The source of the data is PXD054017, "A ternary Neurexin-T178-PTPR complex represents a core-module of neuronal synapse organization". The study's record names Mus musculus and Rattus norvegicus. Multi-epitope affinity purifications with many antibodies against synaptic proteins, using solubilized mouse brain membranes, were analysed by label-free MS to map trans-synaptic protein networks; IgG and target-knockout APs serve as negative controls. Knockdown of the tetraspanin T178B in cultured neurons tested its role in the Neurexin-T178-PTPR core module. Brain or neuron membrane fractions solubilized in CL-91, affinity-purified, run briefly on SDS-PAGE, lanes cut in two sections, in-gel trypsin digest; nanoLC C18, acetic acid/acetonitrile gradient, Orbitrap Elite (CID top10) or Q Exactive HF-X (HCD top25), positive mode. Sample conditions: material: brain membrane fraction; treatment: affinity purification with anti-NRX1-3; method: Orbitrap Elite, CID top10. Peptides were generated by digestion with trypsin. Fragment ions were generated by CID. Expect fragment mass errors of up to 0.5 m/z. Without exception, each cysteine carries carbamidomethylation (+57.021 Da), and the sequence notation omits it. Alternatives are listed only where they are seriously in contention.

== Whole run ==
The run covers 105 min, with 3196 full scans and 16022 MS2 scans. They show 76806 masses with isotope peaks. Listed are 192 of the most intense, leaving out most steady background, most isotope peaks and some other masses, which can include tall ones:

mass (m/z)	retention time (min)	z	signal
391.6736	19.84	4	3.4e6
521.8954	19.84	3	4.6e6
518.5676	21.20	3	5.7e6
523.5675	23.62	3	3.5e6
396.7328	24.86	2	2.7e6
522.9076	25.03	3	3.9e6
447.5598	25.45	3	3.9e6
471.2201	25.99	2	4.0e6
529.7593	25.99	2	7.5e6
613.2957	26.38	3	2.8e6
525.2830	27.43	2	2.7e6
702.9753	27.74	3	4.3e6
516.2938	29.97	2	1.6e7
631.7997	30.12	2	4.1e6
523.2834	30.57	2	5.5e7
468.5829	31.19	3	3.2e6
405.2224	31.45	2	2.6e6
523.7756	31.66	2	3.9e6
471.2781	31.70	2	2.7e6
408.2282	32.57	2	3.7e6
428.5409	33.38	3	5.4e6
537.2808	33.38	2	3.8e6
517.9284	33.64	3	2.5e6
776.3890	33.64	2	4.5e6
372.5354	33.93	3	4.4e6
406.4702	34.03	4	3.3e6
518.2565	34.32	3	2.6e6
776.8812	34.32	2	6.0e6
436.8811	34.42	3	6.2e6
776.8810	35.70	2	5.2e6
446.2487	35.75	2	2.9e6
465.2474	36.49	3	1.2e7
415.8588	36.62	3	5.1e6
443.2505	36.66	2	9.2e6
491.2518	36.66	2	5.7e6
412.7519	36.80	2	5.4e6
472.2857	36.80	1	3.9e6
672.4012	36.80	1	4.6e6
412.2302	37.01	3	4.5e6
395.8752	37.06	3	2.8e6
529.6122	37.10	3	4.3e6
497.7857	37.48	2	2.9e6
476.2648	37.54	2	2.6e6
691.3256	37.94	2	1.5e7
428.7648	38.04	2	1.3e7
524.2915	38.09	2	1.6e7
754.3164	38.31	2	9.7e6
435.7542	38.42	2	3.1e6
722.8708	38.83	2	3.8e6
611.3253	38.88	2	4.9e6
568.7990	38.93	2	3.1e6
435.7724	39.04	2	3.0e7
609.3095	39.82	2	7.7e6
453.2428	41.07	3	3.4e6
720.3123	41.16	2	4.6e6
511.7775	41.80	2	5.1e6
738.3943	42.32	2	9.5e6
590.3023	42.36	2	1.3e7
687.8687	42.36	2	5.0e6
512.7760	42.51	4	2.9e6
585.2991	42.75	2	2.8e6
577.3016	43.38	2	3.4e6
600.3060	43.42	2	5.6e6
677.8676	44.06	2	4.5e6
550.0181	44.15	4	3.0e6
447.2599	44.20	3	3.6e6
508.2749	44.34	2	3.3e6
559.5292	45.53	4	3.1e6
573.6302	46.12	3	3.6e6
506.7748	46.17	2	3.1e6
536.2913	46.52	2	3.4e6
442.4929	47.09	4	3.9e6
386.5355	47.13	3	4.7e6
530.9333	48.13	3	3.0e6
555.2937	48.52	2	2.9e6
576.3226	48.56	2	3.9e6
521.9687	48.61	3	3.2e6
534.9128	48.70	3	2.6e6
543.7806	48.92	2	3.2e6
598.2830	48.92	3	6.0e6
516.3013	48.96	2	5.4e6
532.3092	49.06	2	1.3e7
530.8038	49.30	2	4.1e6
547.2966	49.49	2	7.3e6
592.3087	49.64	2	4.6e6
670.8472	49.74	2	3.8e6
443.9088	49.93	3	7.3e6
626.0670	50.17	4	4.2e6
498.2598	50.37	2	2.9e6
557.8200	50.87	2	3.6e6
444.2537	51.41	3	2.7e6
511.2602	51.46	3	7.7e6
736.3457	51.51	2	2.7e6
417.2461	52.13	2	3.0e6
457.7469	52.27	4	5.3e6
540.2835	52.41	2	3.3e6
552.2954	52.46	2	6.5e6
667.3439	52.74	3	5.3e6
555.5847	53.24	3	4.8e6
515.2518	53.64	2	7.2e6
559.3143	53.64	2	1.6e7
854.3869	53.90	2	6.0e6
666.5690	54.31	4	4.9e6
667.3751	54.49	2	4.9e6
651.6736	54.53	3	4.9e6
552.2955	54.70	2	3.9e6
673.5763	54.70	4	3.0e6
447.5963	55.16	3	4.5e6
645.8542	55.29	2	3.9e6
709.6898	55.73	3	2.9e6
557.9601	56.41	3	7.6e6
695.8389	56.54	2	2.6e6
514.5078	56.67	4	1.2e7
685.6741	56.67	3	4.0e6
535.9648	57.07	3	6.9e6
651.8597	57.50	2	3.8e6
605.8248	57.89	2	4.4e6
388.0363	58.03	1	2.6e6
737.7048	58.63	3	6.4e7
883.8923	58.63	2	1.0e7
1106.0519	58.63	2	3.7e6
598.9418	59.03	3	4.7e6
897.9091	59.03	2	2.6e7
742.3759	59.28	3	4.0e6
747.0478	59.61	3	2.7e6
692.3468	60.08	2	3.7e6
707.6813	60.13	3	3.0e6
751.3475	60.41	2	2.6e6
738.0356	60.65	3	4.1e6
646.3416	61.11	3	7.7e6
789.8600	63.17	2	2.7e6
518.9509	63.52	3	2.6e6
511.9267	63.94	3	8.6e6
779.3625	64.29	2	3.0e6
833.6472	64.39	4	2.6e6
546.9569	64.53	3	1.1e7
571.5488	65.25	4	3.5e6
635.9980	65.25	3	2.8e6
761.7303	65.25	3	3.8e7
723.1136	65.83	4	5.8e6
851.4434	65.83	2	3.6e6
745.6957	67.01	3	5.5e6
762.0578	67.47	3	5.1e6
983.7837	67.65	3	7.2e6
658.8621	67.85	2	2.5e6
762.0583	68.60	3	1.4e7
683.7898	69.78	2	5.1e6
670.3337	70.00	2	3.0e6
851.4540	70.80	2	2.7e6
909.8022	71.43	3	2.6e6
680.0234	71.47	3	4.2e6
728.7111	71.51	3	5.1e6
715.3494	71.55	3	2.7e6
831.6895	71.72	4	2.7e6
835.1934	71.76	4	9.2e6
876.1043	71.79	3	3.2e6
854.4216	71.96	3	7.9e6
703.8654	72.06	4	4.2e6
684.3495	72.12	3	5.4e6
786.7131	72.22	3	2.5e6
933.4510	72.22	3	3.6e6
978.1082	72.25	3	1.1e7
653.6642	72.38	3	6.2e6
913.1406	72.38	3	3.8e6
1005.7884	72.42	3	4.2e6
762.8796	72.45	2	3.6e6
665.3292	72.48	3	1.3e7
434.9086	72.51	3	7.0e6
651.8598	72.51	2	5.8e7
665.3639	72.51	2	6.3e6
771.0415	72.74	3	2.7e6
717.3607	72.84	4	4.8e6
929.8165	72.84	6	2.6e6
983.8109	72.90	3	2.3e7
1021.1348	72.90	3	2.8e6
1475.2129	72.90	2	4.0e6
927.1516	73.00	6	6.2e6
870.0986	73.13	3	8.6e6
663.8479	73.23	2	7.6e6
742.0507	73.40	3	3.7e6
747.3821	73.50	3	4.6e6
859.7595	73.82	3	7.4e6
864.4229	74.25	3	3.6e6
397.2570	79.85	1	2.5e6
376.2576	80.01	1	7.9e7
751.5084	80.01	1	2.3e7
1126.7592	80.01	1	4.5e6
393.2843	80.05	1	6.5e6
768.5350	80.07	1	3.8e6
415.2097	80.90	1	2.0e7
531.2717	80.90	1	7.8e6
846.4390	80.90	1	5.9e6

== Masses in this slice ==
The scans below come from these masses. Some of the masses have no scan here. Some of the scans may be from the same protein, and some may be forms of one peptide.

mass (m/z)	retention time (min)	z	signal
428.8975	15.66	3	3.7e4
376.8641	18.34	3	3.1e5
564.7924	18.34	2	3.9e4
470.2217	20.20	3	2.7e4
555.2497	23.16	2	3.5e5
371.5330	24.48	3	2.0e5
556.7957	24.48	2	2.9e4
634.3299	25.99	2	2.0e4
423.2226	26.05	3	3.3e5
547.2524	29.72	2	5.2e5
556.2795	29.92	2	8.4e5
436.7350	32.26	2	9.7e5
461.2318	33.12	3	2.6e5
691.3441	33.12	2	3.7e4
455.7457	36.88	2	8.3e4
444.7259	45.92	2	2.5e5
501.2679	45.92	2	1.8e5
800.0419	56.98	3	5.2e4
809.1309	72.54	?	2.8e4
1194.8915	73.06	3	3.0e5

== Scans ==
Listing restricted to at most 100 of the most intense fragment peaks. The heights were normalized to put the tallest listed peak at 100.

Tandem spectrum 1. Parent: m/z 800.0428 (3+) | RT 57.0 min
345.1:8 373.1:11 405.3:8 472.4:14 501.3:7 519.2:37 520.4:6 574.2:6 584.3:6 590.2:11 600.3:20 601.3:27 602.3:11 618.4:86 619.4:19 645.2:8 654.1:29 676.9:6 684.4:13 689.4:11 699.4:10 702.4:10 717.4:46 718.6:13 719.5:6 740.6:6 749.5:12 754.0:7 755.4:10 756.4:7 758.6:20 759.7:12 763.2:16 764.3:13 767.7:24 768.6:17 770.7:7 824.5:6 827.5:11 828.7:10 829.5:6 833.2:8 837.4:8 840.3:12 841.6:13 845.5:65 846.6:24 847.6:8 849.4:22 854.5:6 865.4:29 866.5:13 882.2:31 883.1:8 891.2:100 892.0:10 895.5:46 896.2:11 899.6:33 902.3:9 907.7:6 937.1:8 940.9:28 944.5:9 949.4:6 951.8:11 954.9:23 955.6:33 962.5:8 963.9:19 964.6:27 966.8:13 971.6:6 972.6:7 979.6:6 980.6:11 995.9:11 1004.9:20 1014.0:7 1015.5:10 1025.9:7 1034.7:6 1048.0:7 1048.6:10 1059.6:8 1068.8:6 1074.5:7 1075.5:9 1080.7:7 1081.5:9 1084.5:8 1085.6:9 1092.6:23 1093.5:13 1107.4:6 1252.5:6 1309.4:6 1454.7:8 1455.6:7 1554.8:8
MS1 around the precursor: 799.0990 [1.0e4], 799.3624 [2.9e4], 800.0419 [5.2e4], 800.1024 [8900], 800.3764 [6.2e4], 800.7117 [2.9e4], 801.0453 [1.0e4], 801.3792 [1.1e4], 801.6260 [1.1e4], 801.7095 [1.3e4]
Match: VSDAVETYNICSDVQVVNTER, 0.99
Source protein: Leucine-rich repeat transmembrane neuronal protein 4 (Lrrtm4, Q80XG9)
Annotation: 405.3 (y3), 519.2 (y4), 618.4 (y5), 717.4 (y6), 845.5 (y7), 944.5 (y8), 1059.6 (y9), 654.1 (y11^2), 767.7 (y13^2), 899.6 (y15^2), 963.9 (y16^2), 373.1 (b4), 472.4 (b5), 601.3 (b6), 702.4 (b7), 865.4 (b8), 979.6 (b9), 1092.6 (b10), 1252.5 (b11), 1454.7 (b13), 841.6 (b15^2), 891.2 (b16^2), 1048.0 (b19^2), 501.3 (y4-H2O), 600.3 (y5-H2O), 699.4 (y6-H2O), 758.6 (y13-H2O^2), 684.4 (b7-H2O), 962.5 (b9-NH3), 1074.5 (b10-H2O), 1075.5 (b10-NH3), 882.2 (b16-H2O^2), 520.4 (y4 13C), 602.3 (b6 13C), 619.4 (y5 13C), 718.6 (y6 13C), 846.6 (y7 13C), 866.5 (b8 13C), 1093.5 (b10 13C), 1455.6 (b13 13C)

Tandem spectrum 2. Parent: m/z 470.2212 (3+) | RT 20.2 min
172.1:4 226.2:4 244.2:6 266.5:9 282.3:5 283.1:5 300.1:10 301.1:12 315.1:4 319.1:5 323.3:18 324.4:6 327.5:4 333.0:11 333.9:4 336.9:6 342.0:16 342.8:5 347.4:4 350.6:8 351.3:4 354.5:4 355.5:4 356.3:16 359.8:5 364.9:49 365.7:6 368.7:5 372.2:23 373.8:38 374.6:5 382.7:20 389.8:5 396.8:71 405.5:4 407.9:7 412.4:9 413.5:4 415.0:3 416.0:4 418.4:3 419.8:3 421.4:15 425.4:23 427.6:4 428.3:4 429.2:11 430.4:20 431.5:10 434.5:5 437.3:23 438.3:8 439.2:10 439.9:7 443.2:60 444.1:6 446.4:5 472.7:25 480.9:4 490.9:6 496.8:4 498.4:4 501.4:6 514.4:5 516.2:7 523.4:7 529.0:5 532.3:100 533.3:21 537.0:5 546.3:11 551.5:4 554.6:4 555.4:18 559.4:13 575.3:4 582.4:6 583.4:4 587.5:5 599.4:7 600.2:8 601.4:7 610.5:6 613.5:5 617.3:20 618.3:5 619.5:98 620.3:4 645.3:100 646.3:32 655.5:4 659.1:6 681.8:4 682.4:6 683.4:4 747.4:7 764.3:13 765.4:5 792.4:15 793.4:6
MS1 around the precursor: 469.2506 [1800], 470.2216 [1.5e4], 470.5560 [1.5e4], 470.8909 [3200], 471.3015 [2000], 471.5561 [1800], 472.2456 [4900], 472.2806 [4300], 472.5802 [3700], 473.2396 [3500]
Match: GNKESTM[Oxidation]ICAGPK, 0.99
Source protein: Leucine-rich repeat transmembrane neuronal protein 4 (Lrrtm4, Q80XG9)
Annotation: 244.2 (y2), 301.1 (y3), 372.2 (y4), 532.3 (y5), 645.3 (y6), 323.3 (y6^2), 792.4 (y7), 396.8 (y7^2), 555.4 (y10^2), 619.5 (y11^2), 172.1 (b2), 429.2 (b4), 516.2 (b5), 617.3 (b6), 764.3 (b7), 382.7 (b7^2), 439.2 (b8^2), 373.8 (b7-H2O^2), 430.4 (b8-H2O^2), 300.1 (b3 or b6-H2O^2), 533.3 (y5 13C), 618.3 (b6 13C), 646.3 (y6 13C), 765.4 (b7 13C), 793.4 (y7 13C)

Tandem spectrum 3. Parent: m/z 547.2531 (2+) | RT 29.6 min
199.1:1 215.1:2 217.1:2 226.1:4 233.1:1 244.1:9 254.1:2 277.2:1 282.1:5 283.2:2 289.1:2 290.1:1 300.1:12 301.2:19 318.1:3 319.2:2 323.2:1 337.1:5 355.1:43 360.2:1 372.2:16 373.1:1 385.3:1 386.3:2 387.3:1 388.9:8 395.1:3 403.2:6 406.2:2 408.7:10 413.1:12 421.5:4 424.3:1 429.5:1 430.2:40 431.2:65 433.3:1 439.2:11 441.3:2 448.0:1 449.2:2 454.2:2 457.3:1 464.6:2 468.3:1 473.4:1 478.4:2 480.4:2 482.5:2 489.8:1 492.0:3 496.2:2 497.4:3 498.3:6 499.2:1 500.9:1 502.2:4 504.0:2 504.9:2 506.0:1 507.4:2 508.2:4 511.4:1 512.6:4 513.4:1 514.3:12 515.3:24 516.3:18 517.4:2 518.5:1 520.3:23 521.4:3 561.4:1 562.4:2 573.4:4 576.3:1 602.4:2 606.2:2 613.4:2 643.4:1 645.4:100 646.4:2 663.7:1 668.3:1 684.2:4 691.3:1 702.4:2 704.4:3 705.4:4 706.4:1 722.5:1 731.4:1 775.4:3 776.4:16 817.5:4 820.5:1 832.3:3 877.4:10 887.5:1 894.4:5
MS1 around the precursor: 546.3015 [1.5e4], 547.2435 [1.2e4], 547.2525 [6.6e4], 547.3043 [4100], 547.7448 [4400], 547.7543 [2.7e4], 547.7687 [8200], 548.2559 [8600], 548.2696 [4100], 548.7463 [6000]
Against scan 2, this peptide measures about 315.15 Da lighter. The peaks in common include that scan's y2, y3, y4 and y6. Moved by the same mass: scan 2's b7 to 449.2 (b4 here).
Match: ESTMICAGPK, 0.99
Source protein: Leucine-rich repeat transmembrane neuronal protein 4 (Lrrtm4, Q80XG9)
Annotation: 244.1 (y2), 301.2 (y3), 372.2 (y4), 645.4 (y6), 776.4 (y7), 388.9 (y7^2), 877.4 (y8), 439.2 (y8^2), 318.1 (b3), 449.2 (b4), 562.4 (b5), 226.1 (y2-H2O), 355.1 (y4-NH3), 515.3 (y5-NH3), 430.2 (y8-H2O^2), 300.1 (b3-H2O), 431.2 (b4-H2O), 704.4 (b6-H2O), 775.4 (b7-H2O), 832.3 (b8-H2O), 373.1 (y4 13C), 646.4 (y6 13C)

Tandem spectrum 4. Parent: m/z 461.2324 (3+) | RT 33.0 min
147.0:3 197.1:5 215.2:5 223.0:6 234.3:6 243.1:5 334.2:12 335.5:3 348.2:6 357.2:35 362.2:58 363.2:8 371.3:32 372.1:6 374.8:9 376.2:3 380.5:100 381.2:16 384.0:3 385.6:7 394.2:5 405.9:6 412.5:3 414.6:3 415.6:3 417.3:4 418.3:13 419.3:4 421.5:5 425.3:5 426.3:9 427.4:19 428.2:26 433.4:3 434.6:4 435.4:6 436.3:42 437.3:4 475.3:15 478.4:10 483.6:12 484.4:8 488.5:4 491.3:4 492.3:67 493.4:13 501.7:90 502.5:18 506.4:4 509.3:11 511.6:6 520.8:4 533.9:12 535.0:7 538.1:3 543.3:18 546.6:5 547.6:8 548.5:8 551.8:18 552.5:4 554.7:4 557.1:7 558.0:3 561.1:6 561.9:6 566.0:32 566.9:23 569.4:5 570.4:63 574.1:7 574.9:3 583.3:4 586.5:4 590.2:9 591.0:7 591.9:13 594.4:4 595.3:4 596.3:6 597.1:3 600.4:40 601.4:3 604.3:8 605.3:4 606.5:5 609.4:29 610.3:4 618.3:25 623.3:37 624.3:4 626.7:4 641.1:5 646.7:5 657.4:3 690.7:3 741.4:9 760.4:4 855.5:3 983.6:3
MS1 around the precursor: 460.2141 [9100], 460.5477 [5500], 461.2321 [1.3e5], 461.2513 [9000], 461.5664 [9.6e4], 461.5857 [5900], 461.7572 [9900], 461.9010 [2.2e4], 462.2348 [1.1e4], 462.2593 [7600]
Match: ELHLEHNQFSK, 0.99
Source protein: Leucine-rich repeat transmembrane neuronal protein 4 (Lrrtm4, Q80XG9) (or a close relative)
Annotation: 234.3 (y2), 381.2 (y3), 509.3 (y4), 623.3 (y5), 760.4 (y6), 570.4 (y9^2), 243.1 (b2), 362.2 (b3-H2O), 475.3 (b4-H2O), 604.3 (b5-H2O), 741.4 (b6-H2O), 371.3 (b6-H2O^2), 428.2 (b7-H2O^2), 566.0 (b9-H2O^2), 609.4 (b10-H2O^2), 215.2 (a2), 380.5 (b6^2 or y6^2), 492.3 (b8-H2O^2 or y4-NH3), 501.7 (y8^2 or b8^2), 605.3 (b5-H2O 13C), 624.3 (y5 13C)

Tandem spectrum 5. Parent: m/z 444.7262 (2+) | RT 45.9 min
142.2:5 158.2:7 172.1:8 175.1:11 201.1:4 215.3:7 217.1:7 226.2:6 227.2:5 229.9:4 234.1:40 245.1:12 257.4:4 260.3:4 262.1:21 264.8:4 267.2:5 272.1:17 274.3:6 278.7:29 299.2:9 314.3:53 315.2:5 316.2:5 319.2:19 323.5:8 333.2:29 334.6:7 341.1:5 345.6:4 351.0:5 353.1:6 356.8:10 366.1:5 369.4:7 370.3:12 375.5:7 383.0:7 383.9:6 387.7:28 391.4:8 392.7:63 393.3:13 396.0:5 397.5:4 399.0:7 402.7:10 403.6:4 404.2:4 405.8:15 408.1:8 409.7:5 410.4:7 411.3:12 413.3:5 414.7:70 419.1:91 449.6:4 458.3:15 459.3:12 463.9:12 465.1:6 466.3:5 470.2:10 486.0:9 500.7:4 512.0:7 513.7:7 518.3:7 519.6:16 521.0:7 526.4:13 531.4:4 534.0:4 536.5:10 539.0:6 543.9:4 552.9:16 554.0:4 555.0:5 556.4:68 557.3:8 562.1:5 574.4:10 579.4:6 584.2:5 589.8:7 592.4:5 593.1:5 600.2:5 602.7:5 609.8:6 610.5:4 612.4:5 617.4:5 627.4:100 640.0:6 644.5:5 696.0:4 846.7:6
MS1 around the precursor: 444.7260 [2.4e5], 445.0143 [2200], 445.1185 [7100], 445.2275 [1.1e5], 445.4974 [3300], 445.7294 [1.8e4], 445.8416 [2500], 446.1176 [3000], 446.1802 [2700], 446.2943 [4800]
Match: NFAHFPR, 0.99
Source protein: Leucine-rich repeat transmembrane neuronal protein 4 (Lrrtm4, Q80XG9) (or a close relative)
Annotation: 175.1 (y1), 272.1 (y2), 419.1 (y3), 556.4 (y4), 278.7 (y4^2), 627.4 (y5), 314.3 (y5^2), 387.7 (y6^2), 262.1 (b2), 333.2 (b3), 470.2 (b4), 617.4 (b5), 245.1 (b2-NH3), 234.1 (a2), 557.3 (y4 13C)

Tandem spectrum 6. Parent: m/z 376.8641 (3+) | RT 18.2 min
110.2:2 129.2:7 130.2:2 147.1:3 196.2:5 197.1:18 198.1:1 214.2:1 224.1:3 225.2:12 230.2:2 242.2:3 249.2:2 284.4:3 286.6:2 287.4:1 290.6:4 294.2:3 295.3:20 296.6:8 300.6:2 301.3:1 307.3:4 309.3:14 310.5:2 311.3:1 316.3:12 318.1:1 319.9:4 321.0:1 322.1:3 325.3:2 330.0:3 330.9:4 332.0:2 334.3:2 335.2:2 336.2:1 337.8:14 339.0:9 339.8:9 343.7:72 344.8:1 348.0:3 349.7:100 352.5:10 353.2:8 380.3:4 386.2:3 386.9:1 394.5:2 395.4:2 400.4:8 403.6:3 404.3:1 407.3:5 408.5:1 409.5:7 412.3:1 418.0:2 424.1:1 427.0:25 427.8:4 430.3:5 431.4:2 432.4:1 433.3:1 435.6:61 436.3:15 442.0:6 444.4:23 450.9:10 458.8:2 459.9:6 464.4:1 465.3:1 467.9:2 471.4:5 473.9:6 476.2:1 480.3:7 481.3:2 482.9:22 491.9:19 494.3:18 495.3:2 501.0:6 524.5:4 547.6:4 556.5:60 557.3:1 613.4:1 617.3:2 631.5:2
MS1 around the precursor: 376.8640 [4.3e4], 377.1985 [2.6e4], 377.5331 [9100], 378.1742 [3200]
Match: QLQQHSLM[Oxidation]K, 0.99
Source protein: Leucine-rich repeat transmembrane neuronal protein 4 (Lrrtm4, Q80XG9)
Annotation: 147.1 (y1), 294.2 (y2), 407.3 (y3), 494.3 (y4), 631.5 (y5), 316.3 (y5^2), 444.4 (y7^2), 296.6 (y7^3), 242.2 (b2), 225.2 (b2-NH3), 309.3 (b5-H2O^2), 482.9 (b8-H2O^2), 491.9 (b8^2 or y8-H2O^2), 408.5 (y3 13C), 495.3 (y4 13C)

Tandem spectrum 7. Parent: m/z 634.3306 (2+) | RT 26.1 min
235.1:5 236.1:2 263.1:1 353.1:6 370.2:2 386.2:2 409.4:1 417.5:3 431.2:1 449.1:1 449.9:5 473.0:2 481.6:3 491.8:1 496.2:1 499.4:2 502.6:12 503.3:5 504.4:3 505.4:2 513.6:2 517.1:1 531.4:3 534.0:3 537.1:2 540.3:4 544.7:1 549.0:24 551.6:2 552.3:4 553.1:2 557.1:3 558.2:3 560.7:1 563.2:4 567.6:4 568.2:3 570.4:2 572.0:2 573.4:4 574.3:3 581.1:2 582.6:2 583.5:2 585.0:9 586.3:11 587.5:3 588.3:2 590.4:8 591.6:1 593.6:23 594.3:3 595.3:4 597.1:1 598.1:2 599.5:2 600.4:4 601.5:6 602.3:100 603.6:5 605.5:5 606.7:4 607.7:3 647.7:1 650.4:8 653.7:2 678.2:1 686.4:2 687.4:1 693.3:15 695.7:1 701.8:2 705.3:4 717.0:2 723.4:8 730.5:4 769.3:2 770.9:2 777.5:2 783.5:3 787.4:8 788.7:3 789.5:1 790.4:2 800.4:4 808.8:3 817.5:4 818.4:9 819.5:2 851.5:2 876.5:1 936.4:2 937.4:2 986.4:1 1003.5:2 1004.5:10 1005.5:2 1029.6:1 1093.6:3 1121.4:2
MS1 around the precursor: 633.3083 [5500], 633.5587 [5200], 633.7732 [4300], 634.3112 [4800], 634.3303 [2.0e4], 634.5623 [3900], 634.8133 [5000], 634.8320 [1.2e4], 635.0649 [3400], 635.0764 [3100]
Match: [Gln->pyro-Glu]-QLQQHSLM[Oxidation]KR, 0.90
Source protein: Leucine-rich repeat transmembrane neuronal protein 4 (Lrrtm4, Q80XG9)
Annotation: 563.2 (y4), 650.4 (y5), 787.4 (y6), 353.1 (b3), 705.3 (b6), 818.4 (b7), 1093.6 (b9), 800.4 (b7-H2O), 819.5 (b7 13C)

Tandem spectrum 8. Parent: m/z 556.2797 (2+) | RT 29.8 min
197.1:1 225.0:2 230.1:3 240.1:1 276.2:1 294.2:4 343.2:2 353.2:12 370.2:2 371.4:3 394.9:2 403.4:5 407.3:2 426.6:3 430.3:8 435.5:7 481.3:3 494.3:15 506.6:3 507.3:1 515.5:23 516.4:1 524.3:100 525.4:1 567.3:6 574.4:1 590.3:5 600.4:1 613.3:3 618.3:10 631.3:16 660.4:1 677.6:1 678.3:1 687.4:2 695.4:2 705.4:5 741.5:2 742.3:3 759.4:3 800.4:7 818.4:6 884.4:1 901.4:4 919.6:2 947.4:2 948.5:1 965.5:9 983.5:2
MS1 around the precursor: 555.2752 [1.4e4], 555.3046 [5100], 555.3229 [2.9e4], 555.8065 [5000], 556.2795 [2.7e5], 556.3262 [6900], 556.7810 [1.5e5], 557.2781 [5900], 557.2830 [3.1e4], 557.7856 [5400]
Relative to scan 6, the neutral mass is about 17.03 Da lighter. The peaks in common include that scan's y2, y3, y4 and y5. Moved by the same mass: scan 6's b2 to 225.0.
Match: [Gln->pyro-Glu]-QLQQHSLM[Oxidation]K, 0.99
Source protein: Leucine-rich repeat transmembrane neuronal protein 4 (Lrrtm4, Q80XG9)
Annotation: 294.2 (y2), 407.3 (y3), 494.3 (y4), 631.3 (y5), 759.4 (y6), 225.0 (b2), 353.2 (b3), 481.3 (b4), 618.3 (b5), 705.4 (b6), 818.4 (b7), 965.5 (b8), 613.3 (y5-H2O), 741.5 (y6-H2O), 742.3 (y6-NH3), 800.4 (b7-H2O), 590.3 (a5)

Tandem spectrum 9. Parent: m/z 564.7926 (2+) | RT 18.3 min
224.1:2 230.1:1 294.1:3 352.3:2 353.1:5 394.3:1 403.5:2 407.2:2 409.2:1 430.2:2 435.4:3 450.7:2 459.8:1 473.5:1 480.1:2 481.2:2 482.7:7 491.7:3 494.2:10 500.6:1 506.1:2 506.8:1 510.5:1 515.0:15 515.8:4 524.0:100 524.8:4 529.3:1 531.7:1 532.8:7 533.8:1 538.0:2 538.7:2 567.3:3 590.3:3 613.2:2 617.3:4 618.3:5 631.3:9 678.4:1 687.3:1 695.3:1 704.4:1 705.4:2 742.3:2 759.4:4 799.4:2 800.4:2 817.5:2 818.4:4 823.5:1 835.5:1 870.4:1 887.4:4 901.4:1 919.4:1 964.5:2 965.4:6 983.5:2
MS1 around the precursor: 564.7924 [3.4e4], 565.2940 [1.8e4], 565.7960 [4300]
The same neutral mass as scan 6, in a different charge state and at about the same time. Shared peaks include that scan's y2, y4 and y5.
Match: QLQQHSLM[Oxidation]K, 0.99
Source protein: Leucine-rich repeat transmembrane neuronal protein 4 (Lrrtm4, Q80XG9)
Annotation: 294.1 (y2), 494.2 (y4), 631.3 (y5), 759.4 (y6), 887.4 (y7), 742.3 (y6-NH3), 983.5 (y8-NH3), 353.1 (b3-NH3), 617.3 (b5-H2O), 618.3 (b5-NH3), 817.5 (b7-H2O), 818.4 (b7-NH3), 965.4 (b8-NH3)

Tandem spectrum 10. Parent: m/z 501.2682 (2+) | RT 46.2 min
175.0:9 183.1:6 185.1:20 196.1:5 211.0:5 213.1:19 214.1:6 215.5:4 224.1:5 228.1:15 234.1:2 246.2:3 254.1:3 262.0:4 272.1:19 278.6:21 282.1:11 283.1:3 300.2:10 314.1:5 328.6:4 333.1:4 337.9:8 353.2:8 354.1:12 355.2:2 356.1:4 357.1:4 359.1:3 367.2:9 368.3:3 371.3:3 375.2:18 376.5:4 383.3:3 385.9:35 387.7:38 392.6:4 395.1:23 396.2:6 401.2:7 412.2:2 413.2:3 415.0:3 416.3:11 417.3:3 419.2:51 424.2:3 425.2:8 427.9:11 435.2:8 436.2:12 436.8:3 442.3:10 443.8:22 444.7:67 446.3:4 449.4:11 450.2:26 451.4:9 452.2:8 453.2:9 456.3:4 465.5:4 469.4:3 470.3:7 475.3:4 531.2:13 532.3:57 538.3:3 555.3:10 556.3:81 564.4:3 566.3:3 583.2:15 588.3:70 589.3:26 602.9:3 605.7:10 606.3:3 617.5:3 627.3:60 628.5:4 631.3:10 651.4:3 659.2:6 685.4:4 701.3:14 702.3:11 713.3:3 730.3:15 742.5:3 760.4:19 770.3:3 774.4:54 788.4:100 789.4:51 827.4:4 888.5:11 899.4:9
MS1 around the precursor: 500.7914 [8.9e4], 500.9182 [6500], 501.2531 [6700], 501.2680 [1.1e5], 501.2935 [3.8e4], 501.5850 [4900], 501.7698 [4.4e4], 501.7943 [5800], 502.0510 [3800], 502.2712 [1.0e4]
Relative to scan 5, the neutral mass is about 113.08 Da heavier. The two peak together, so the shorter may have broken off the longer in the ion source. Shared peaks include scan 5's y1, y2, y3, y4, y4^2, y5 and y6^2. Shifted by that mass: scan 5's b2 to 375.2 (b3 here), b3 to 446.3 (b4 here), b4 to 583.2 (b5 here), b5 to 730.3 (b6 here).
Match: INFAHFPR, 0.99
Source protein: Leucine-rich repeat transmembrane neuronal protein 4 (Lrrtm4, Q80XG9)
Annotation: 175.0 (y1), 272.1 (y2), 419.2 (y3), 556.3 (y4), 278.6 (y4^2), 627.3 (y5), 774.4 (y6), 387.7 (y6^2), 888.5 (y7), 444.7 (y7^2), 228.1 (b2), 375.2 (b3), 446.3 (b4), 583.2 (b5), 730.3 (b6), 827.4 (b7), 254.1 (y2-H2O), 401.2 (y3-H2O), 566.3 (b5-NH3), 713.3 (b6-NH3), 555.3 (a5), 628.5 (y5 13C)

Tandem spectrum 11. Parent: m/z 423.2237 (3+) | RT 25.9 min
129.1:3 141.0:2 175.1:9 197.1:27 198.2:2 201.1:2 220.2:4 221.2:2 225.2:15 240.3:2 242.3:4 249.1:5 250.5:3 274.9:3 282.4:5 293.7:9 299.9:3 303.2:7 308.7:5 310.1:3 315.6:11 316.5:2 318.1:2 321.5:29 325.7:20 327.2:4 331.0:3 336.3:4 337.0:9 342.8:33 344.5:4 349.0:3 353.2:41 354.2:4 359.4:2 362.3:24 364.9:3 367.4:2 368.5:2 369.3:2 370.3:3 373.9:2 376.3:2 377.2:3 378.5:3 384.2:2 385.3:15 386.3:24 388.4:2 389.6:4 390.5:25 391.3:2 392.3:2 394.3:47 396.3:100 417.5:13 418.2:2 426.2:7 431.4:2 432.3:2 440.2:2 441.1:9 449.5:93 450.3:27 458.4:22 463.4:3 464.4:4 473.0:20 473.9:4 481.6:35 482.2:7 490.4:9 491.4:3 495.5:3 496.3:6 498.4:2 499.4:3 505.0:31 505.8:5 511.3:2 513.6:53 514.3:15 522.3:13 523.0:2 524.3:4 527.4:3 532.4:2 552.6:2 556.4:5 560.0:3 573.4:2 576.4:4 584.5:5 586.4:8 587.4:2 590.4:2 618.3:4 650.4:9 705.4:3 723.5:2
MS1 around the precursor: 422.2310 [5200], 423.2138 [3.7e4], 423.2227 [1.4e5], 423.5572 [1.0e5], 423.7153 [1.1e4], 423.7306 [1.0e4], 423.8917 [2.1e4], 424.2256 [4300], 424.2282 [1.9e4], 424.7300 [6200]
Against scan 8, the neutral mass is about 156.10 Da heavier. The peaks in common include that scan's b2, b5 and b6. Shifted by that mass: that scan's y2 to 450.3 (y3 here), y4 to 650.4 (y5 here).
Match: [Gln->pyro-Glu]-QLQQHSLM[Oxidation]KR, 0.99
Source protein: Leucine-rich repeat transmembrane neuronal protein 4 (Lrrtm4, Q80XG9)
Annotation: 175.1 (y1), 303.2 (y2), 450.3 (y3), 650.4 (y5), 325.7 (y5^2), 394.3 (y6^2), 458.4 (y7^2), 522.3 (y8^2), 225.2 (b2), 618.3 (b5), 705.4 (b6), 385.3 (y6-H2O^2), 197.1 (a2), 353.2 (b3 or b6^2), 417.5 (precursor-H2O^3)

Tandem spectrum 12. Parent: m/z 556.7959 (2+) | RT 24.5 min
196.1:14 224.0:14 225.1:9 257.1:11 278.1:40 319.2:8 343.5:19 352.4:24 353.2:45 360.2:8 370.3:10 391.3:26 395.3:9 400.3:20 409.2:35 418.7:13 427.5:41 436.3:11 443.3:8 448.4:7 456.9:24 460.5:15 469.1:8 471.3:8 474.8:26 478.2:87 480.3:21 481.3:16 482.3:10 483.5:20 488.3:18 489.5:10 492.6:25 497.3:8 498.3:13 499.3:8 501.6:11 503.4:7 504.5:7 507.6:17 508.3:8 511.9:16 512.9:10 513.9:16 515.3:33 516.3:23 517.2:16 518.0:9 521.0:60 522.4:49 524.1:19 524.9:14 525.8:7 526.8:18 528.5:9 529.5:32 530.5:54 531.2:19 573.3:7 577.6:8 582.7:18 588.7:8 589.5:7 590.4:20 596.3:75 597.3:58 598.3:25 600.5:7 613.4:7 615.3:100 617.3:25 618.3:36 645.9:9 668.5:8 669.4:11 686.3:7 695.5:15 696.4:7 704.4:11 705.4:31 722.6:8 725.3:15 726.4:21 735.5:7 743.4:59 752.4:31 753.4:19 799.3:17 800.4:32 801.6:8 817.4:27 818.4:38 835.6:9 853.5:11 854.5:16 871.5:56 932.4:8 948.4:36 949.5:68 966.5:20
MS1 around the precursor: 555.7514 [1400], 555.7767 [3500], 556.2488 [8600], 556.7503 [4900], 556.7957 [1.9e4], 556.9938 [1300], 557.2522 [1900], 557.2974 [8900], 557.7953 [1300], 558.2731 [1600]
Compared with scan 6, the neutral mass is about 15.99 Da lighter. Shifted by that mass, divided by the ion's charge: scan 6's y2 to 278.1, y3 to 391.3, y4 to 478.2, y5 to 615.3, y7^2 to 436.3.
Match: QLQQHSLMK, 0.99
Source protein: Leucine-rich repeat transmembrane neuronal protein 4 (Lrrtm4, Q80XG9)
Annotation: 278.1 (y2), 391.3 (y3), 478.2 (y4), 615.3 (y5), 743.4 (y6), 871.5 (y7), 436.3 (y7^2), 370.3 (b3), 498.3 (b4), 966.5 (b8), 726.4 (y6-NH3), 224.0 (b2-H2O), 353.2 (b3-NH3), 480.3 (b4-H2O), 617.3 (b5-H2O), 704.4 (b6-H2O), 705.4 (b6-NH3), 817.4 (b7-H2O), 948.4 (b8-H2O), 949.5 (b8-NH3)

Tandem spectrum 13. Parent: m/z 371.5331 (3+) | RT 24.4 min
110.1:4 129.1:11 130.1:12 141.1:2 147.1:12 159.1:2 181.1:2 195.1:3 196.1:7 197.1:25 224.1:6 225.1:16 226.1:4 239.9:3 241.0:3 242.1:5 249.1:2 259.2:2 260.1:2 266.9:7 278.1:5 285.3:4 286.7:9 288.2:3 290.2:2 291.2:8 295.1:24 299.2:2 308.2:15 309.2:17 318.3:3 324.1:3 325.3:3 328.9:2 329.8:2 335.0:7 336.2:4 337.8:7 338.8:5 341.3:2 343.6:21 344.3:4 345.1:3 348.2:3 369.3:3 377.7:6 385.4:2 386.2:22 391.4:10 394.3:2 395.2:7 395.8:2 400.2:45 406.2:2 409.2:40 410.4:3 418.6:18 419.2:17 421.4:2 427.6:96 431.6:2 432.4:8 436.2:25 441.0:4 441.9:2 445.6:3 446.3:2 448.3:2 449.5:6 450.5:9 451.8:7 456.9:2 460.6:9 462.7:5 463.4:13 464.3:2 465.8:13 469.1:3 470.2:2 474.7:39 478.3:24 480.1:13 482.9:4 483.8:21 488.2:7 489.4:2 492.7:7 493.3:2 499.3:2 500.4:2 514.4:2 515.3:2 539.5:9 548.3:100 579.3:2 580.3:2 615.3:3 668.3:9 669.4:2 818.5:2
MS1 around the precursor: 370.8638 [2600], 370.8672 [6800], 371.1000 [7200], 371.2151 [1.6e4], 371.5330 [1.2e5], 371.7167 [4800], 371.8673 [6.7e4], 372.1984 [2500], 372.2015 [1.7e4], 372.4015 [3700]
The same neutral mass as scan 12, at another charge and at about the same time. Shared peaks include scan 12's y2, y3, y4, y5 and y7^2.
Match: QLQQHSLMK, 0.99
Source protein: Leucine-rich repeat transmembrane neuronal protein 4 (Lrrtm4, Q80XG9)
Annotation: 147.1 (y1), 278.1 (y2), 391.4 (y3), 478.3 (y4), 615.3 (y5), 308.2 (y5^2), 436.2 (y7^2), 242.1 (b2), 418.6 (b7^2), 129.1 (y1-H2O), 130.1 (y1-NH3), 225.1 (b2-NH3), 309.2 (b5-H2O^2), 409.2 (b7-H2O^2), 474.7 (b8-H2O^2), 483.8 (b8^2 or y8-H2O^2), 110.1 (immonium H)

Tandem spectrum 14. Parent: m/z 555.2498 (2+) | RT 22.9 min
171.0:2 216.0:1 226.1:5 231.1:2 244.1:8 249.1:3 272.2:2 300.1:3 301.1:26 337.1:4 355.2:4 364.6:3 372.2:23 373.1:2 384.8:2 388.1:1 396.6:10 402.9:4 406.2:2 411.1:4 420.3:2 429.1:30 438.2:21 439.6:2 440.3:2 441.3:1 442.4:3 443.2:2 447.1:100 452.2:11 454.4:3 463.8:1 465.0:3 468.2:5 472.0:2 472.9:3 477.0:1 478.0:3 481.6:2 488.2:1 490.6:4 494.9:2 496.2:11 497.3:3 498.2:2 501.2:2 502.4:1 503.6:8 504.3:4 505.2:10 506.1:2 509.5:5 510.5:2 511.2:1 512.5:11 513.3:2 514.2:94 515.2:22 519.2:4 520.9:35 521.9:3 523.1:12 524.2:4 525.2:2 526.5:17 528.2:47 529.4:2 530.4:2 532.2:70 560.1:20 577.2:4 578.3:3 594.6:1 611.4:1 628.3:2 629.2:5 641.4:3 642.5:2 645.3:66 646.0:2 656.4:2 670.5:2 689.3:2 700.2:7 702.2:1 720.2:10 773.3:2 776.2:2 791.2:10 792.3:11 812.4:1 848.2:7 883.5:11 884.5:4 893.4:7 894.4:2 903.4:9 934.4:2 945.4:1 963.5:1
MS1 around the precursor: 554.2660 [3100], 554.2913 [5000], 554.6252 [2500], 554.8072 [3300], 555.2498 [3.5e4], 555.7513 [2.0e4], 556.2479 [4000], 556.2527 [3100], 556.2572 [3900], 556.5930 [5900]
Compared with scan 3, this peptide measures about 15.99 Da heavier. Recurring here: that scan's y2, y3, y4 and y6. Shifted by that mass, divided by the ion's charge: that scan's y7 to 792.3, y7^2 to 396.6, y8 to 893.4.
Match: ESTM[Oxidation]ICAGPK, 0.99
Source protein: Leucine-rich repeat transmembrane neuronal protein 4 (Lrrtm4, Q80XG9)
Annotation: 244.1 (y2), 301.1 (y3), 372.2 (y4), 532.2 (y5), 645.3 (y6), 792.3 (y7), 396.6 (y7^2), 893.4 (y8), 490.6 (y9^2), 226.1 (y2-H2O), 355.2 (y4-NH3), 438.2 (y8-H2O^2), 300.1 (b3-H2O), 560.1 (b5-H2O), 720.2 (b6-H2O), 791.2 (b7-H2O), 848.2 (b8-H2O), 447.1 (b4-H2O or y8^2), 373.1 (y4 13C), 894.4 (y8 13C)

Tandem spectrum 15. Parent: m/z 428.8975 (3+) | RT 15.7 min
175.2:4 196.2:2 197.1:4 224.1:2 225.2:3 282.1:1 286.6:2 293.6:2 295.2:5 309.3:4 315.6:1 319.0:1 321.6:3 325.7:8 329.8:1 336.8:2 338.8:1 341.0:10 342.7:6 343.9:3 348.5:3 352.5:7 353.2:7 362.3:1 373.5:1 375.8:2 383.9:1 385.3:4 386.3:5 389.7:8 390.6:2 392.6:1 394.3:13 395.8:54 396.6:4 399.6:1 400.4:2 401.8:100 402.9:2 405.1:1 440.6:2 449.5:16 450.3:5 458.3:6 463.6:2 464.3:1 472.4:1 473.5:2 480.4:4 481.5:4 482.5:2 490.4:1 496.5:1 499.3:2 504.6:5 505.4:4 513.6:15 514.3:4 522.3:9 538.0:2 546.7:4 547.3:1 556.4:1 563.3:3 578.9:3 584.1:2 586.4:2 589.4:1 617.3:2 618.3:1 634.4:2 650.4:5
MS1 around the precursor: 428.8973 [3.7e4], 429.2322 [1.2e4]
Against scan 11, the neutral mass is about 17.02 Da heavier. The peaks in common include that scan's y1, y5, y5^2, y6^2, y7^2 and y8^2.
Match: QLQQHSLM[Oxidation]KR, 0.99
Source protein: Leucine-rich repeat transmembrane neuronal protein 4 (Lrrtm4, Q80XG9)
Annotation: 175.2 (y1), 563.3 (y4), 650.4 (y5), 325.7 (y5^2), 394.3 (y6^2), 458.3 (y7^2), 522.3 (y8^2), 578.9 (y9^2), 449.5 (y7-H2O^2), 513.6 (y8-H2O^2)

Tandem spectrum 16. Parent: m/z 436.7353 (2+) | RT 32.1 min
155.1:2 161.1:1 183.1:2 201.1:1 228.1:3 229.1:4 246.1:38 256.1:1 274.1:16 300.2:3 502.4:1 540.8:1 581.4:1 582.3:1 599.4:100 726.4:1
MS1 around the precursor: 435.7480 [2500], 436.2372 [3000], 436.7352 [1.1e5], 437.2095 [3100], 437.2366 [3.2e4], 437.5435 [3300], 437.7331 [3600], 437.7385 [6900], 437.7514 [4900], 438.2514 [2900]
Match: CLPNLQK, 0.98
Source protein: Leucine-rich repeat transmembrane neuronal protein 4 (Lrrtm4, Q80XG9)
Annotation: 599.4 (y5), 300.2 (y5^2), 274.1 (b2), 726.4 (b6), 246.1 (a2)

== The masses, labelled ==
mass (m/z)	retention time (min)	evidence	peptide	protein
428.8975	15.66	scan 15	QLQQHSLM[Oxidation]KR	Lrrtm4
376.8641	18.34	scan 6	QLQQHSLM[Oxidation]K	Lrrtm4
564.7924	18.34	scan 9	QLQQHSLM[Oxidation]K	Lrrtm4
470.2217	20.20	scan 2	GNKESTM[Oxidation]ICAGPK	Lrrtm4
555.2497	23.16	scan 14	ESTM[Oxidation]ICAGPK	Lrrtm4
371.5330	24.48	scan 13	QLQQHSLMK	Lrrtm4
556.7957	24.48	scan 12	QLQQHSLMK	Lrrtm4
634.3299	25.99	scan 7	[Gln->pyro-Glu]-QLQQHSLM[Oxidation]KR	Lrrtm4
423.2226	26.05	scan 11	[Gln->pyro-Glu]-QLQQHSLM[Oxidation]KR	Lrrtm4
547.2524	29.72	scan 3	ESTMICAGPK	Lrrtm4
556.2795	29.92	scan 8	[Gln->pyro-Glu]-QLQQHSLM[Oxidation]K	Lrrtm4
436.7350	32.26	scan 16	CLPNLQK	Lrrtm4
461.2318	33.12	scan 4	ELHLEHNQFSK	Lrrtm4 (or a close relative)
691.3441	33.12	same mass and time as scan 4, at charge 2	ELHLEHNQFSK	Lrrtm4 (or a close relative)
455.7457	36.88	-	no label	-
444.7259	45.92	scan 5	NFAHFPR	Lrrtm4 (or a close relative)
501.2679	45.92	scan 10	INFAHFPR	Lrrtm4
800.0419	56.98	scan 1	VSDAVETYNICSDVQVVNTER	Lrrtm4
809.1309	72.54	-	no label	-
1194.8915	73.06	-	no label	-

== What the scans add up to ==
- Scans 1, 2, 3, 4, 5, 6, 7, 8, 9, 10, 11, 12, 13, 14, 15 and 16: 9 peptides of Leucine-rich repeat transmembrane neuronal protein 4 (Lrrtm4, Q80XG9). These scans cover residues 209-227, 275-281, 331-343, 350-370 and 456-465 of its 590 residues. 2 of the peptides could also come from a close relative.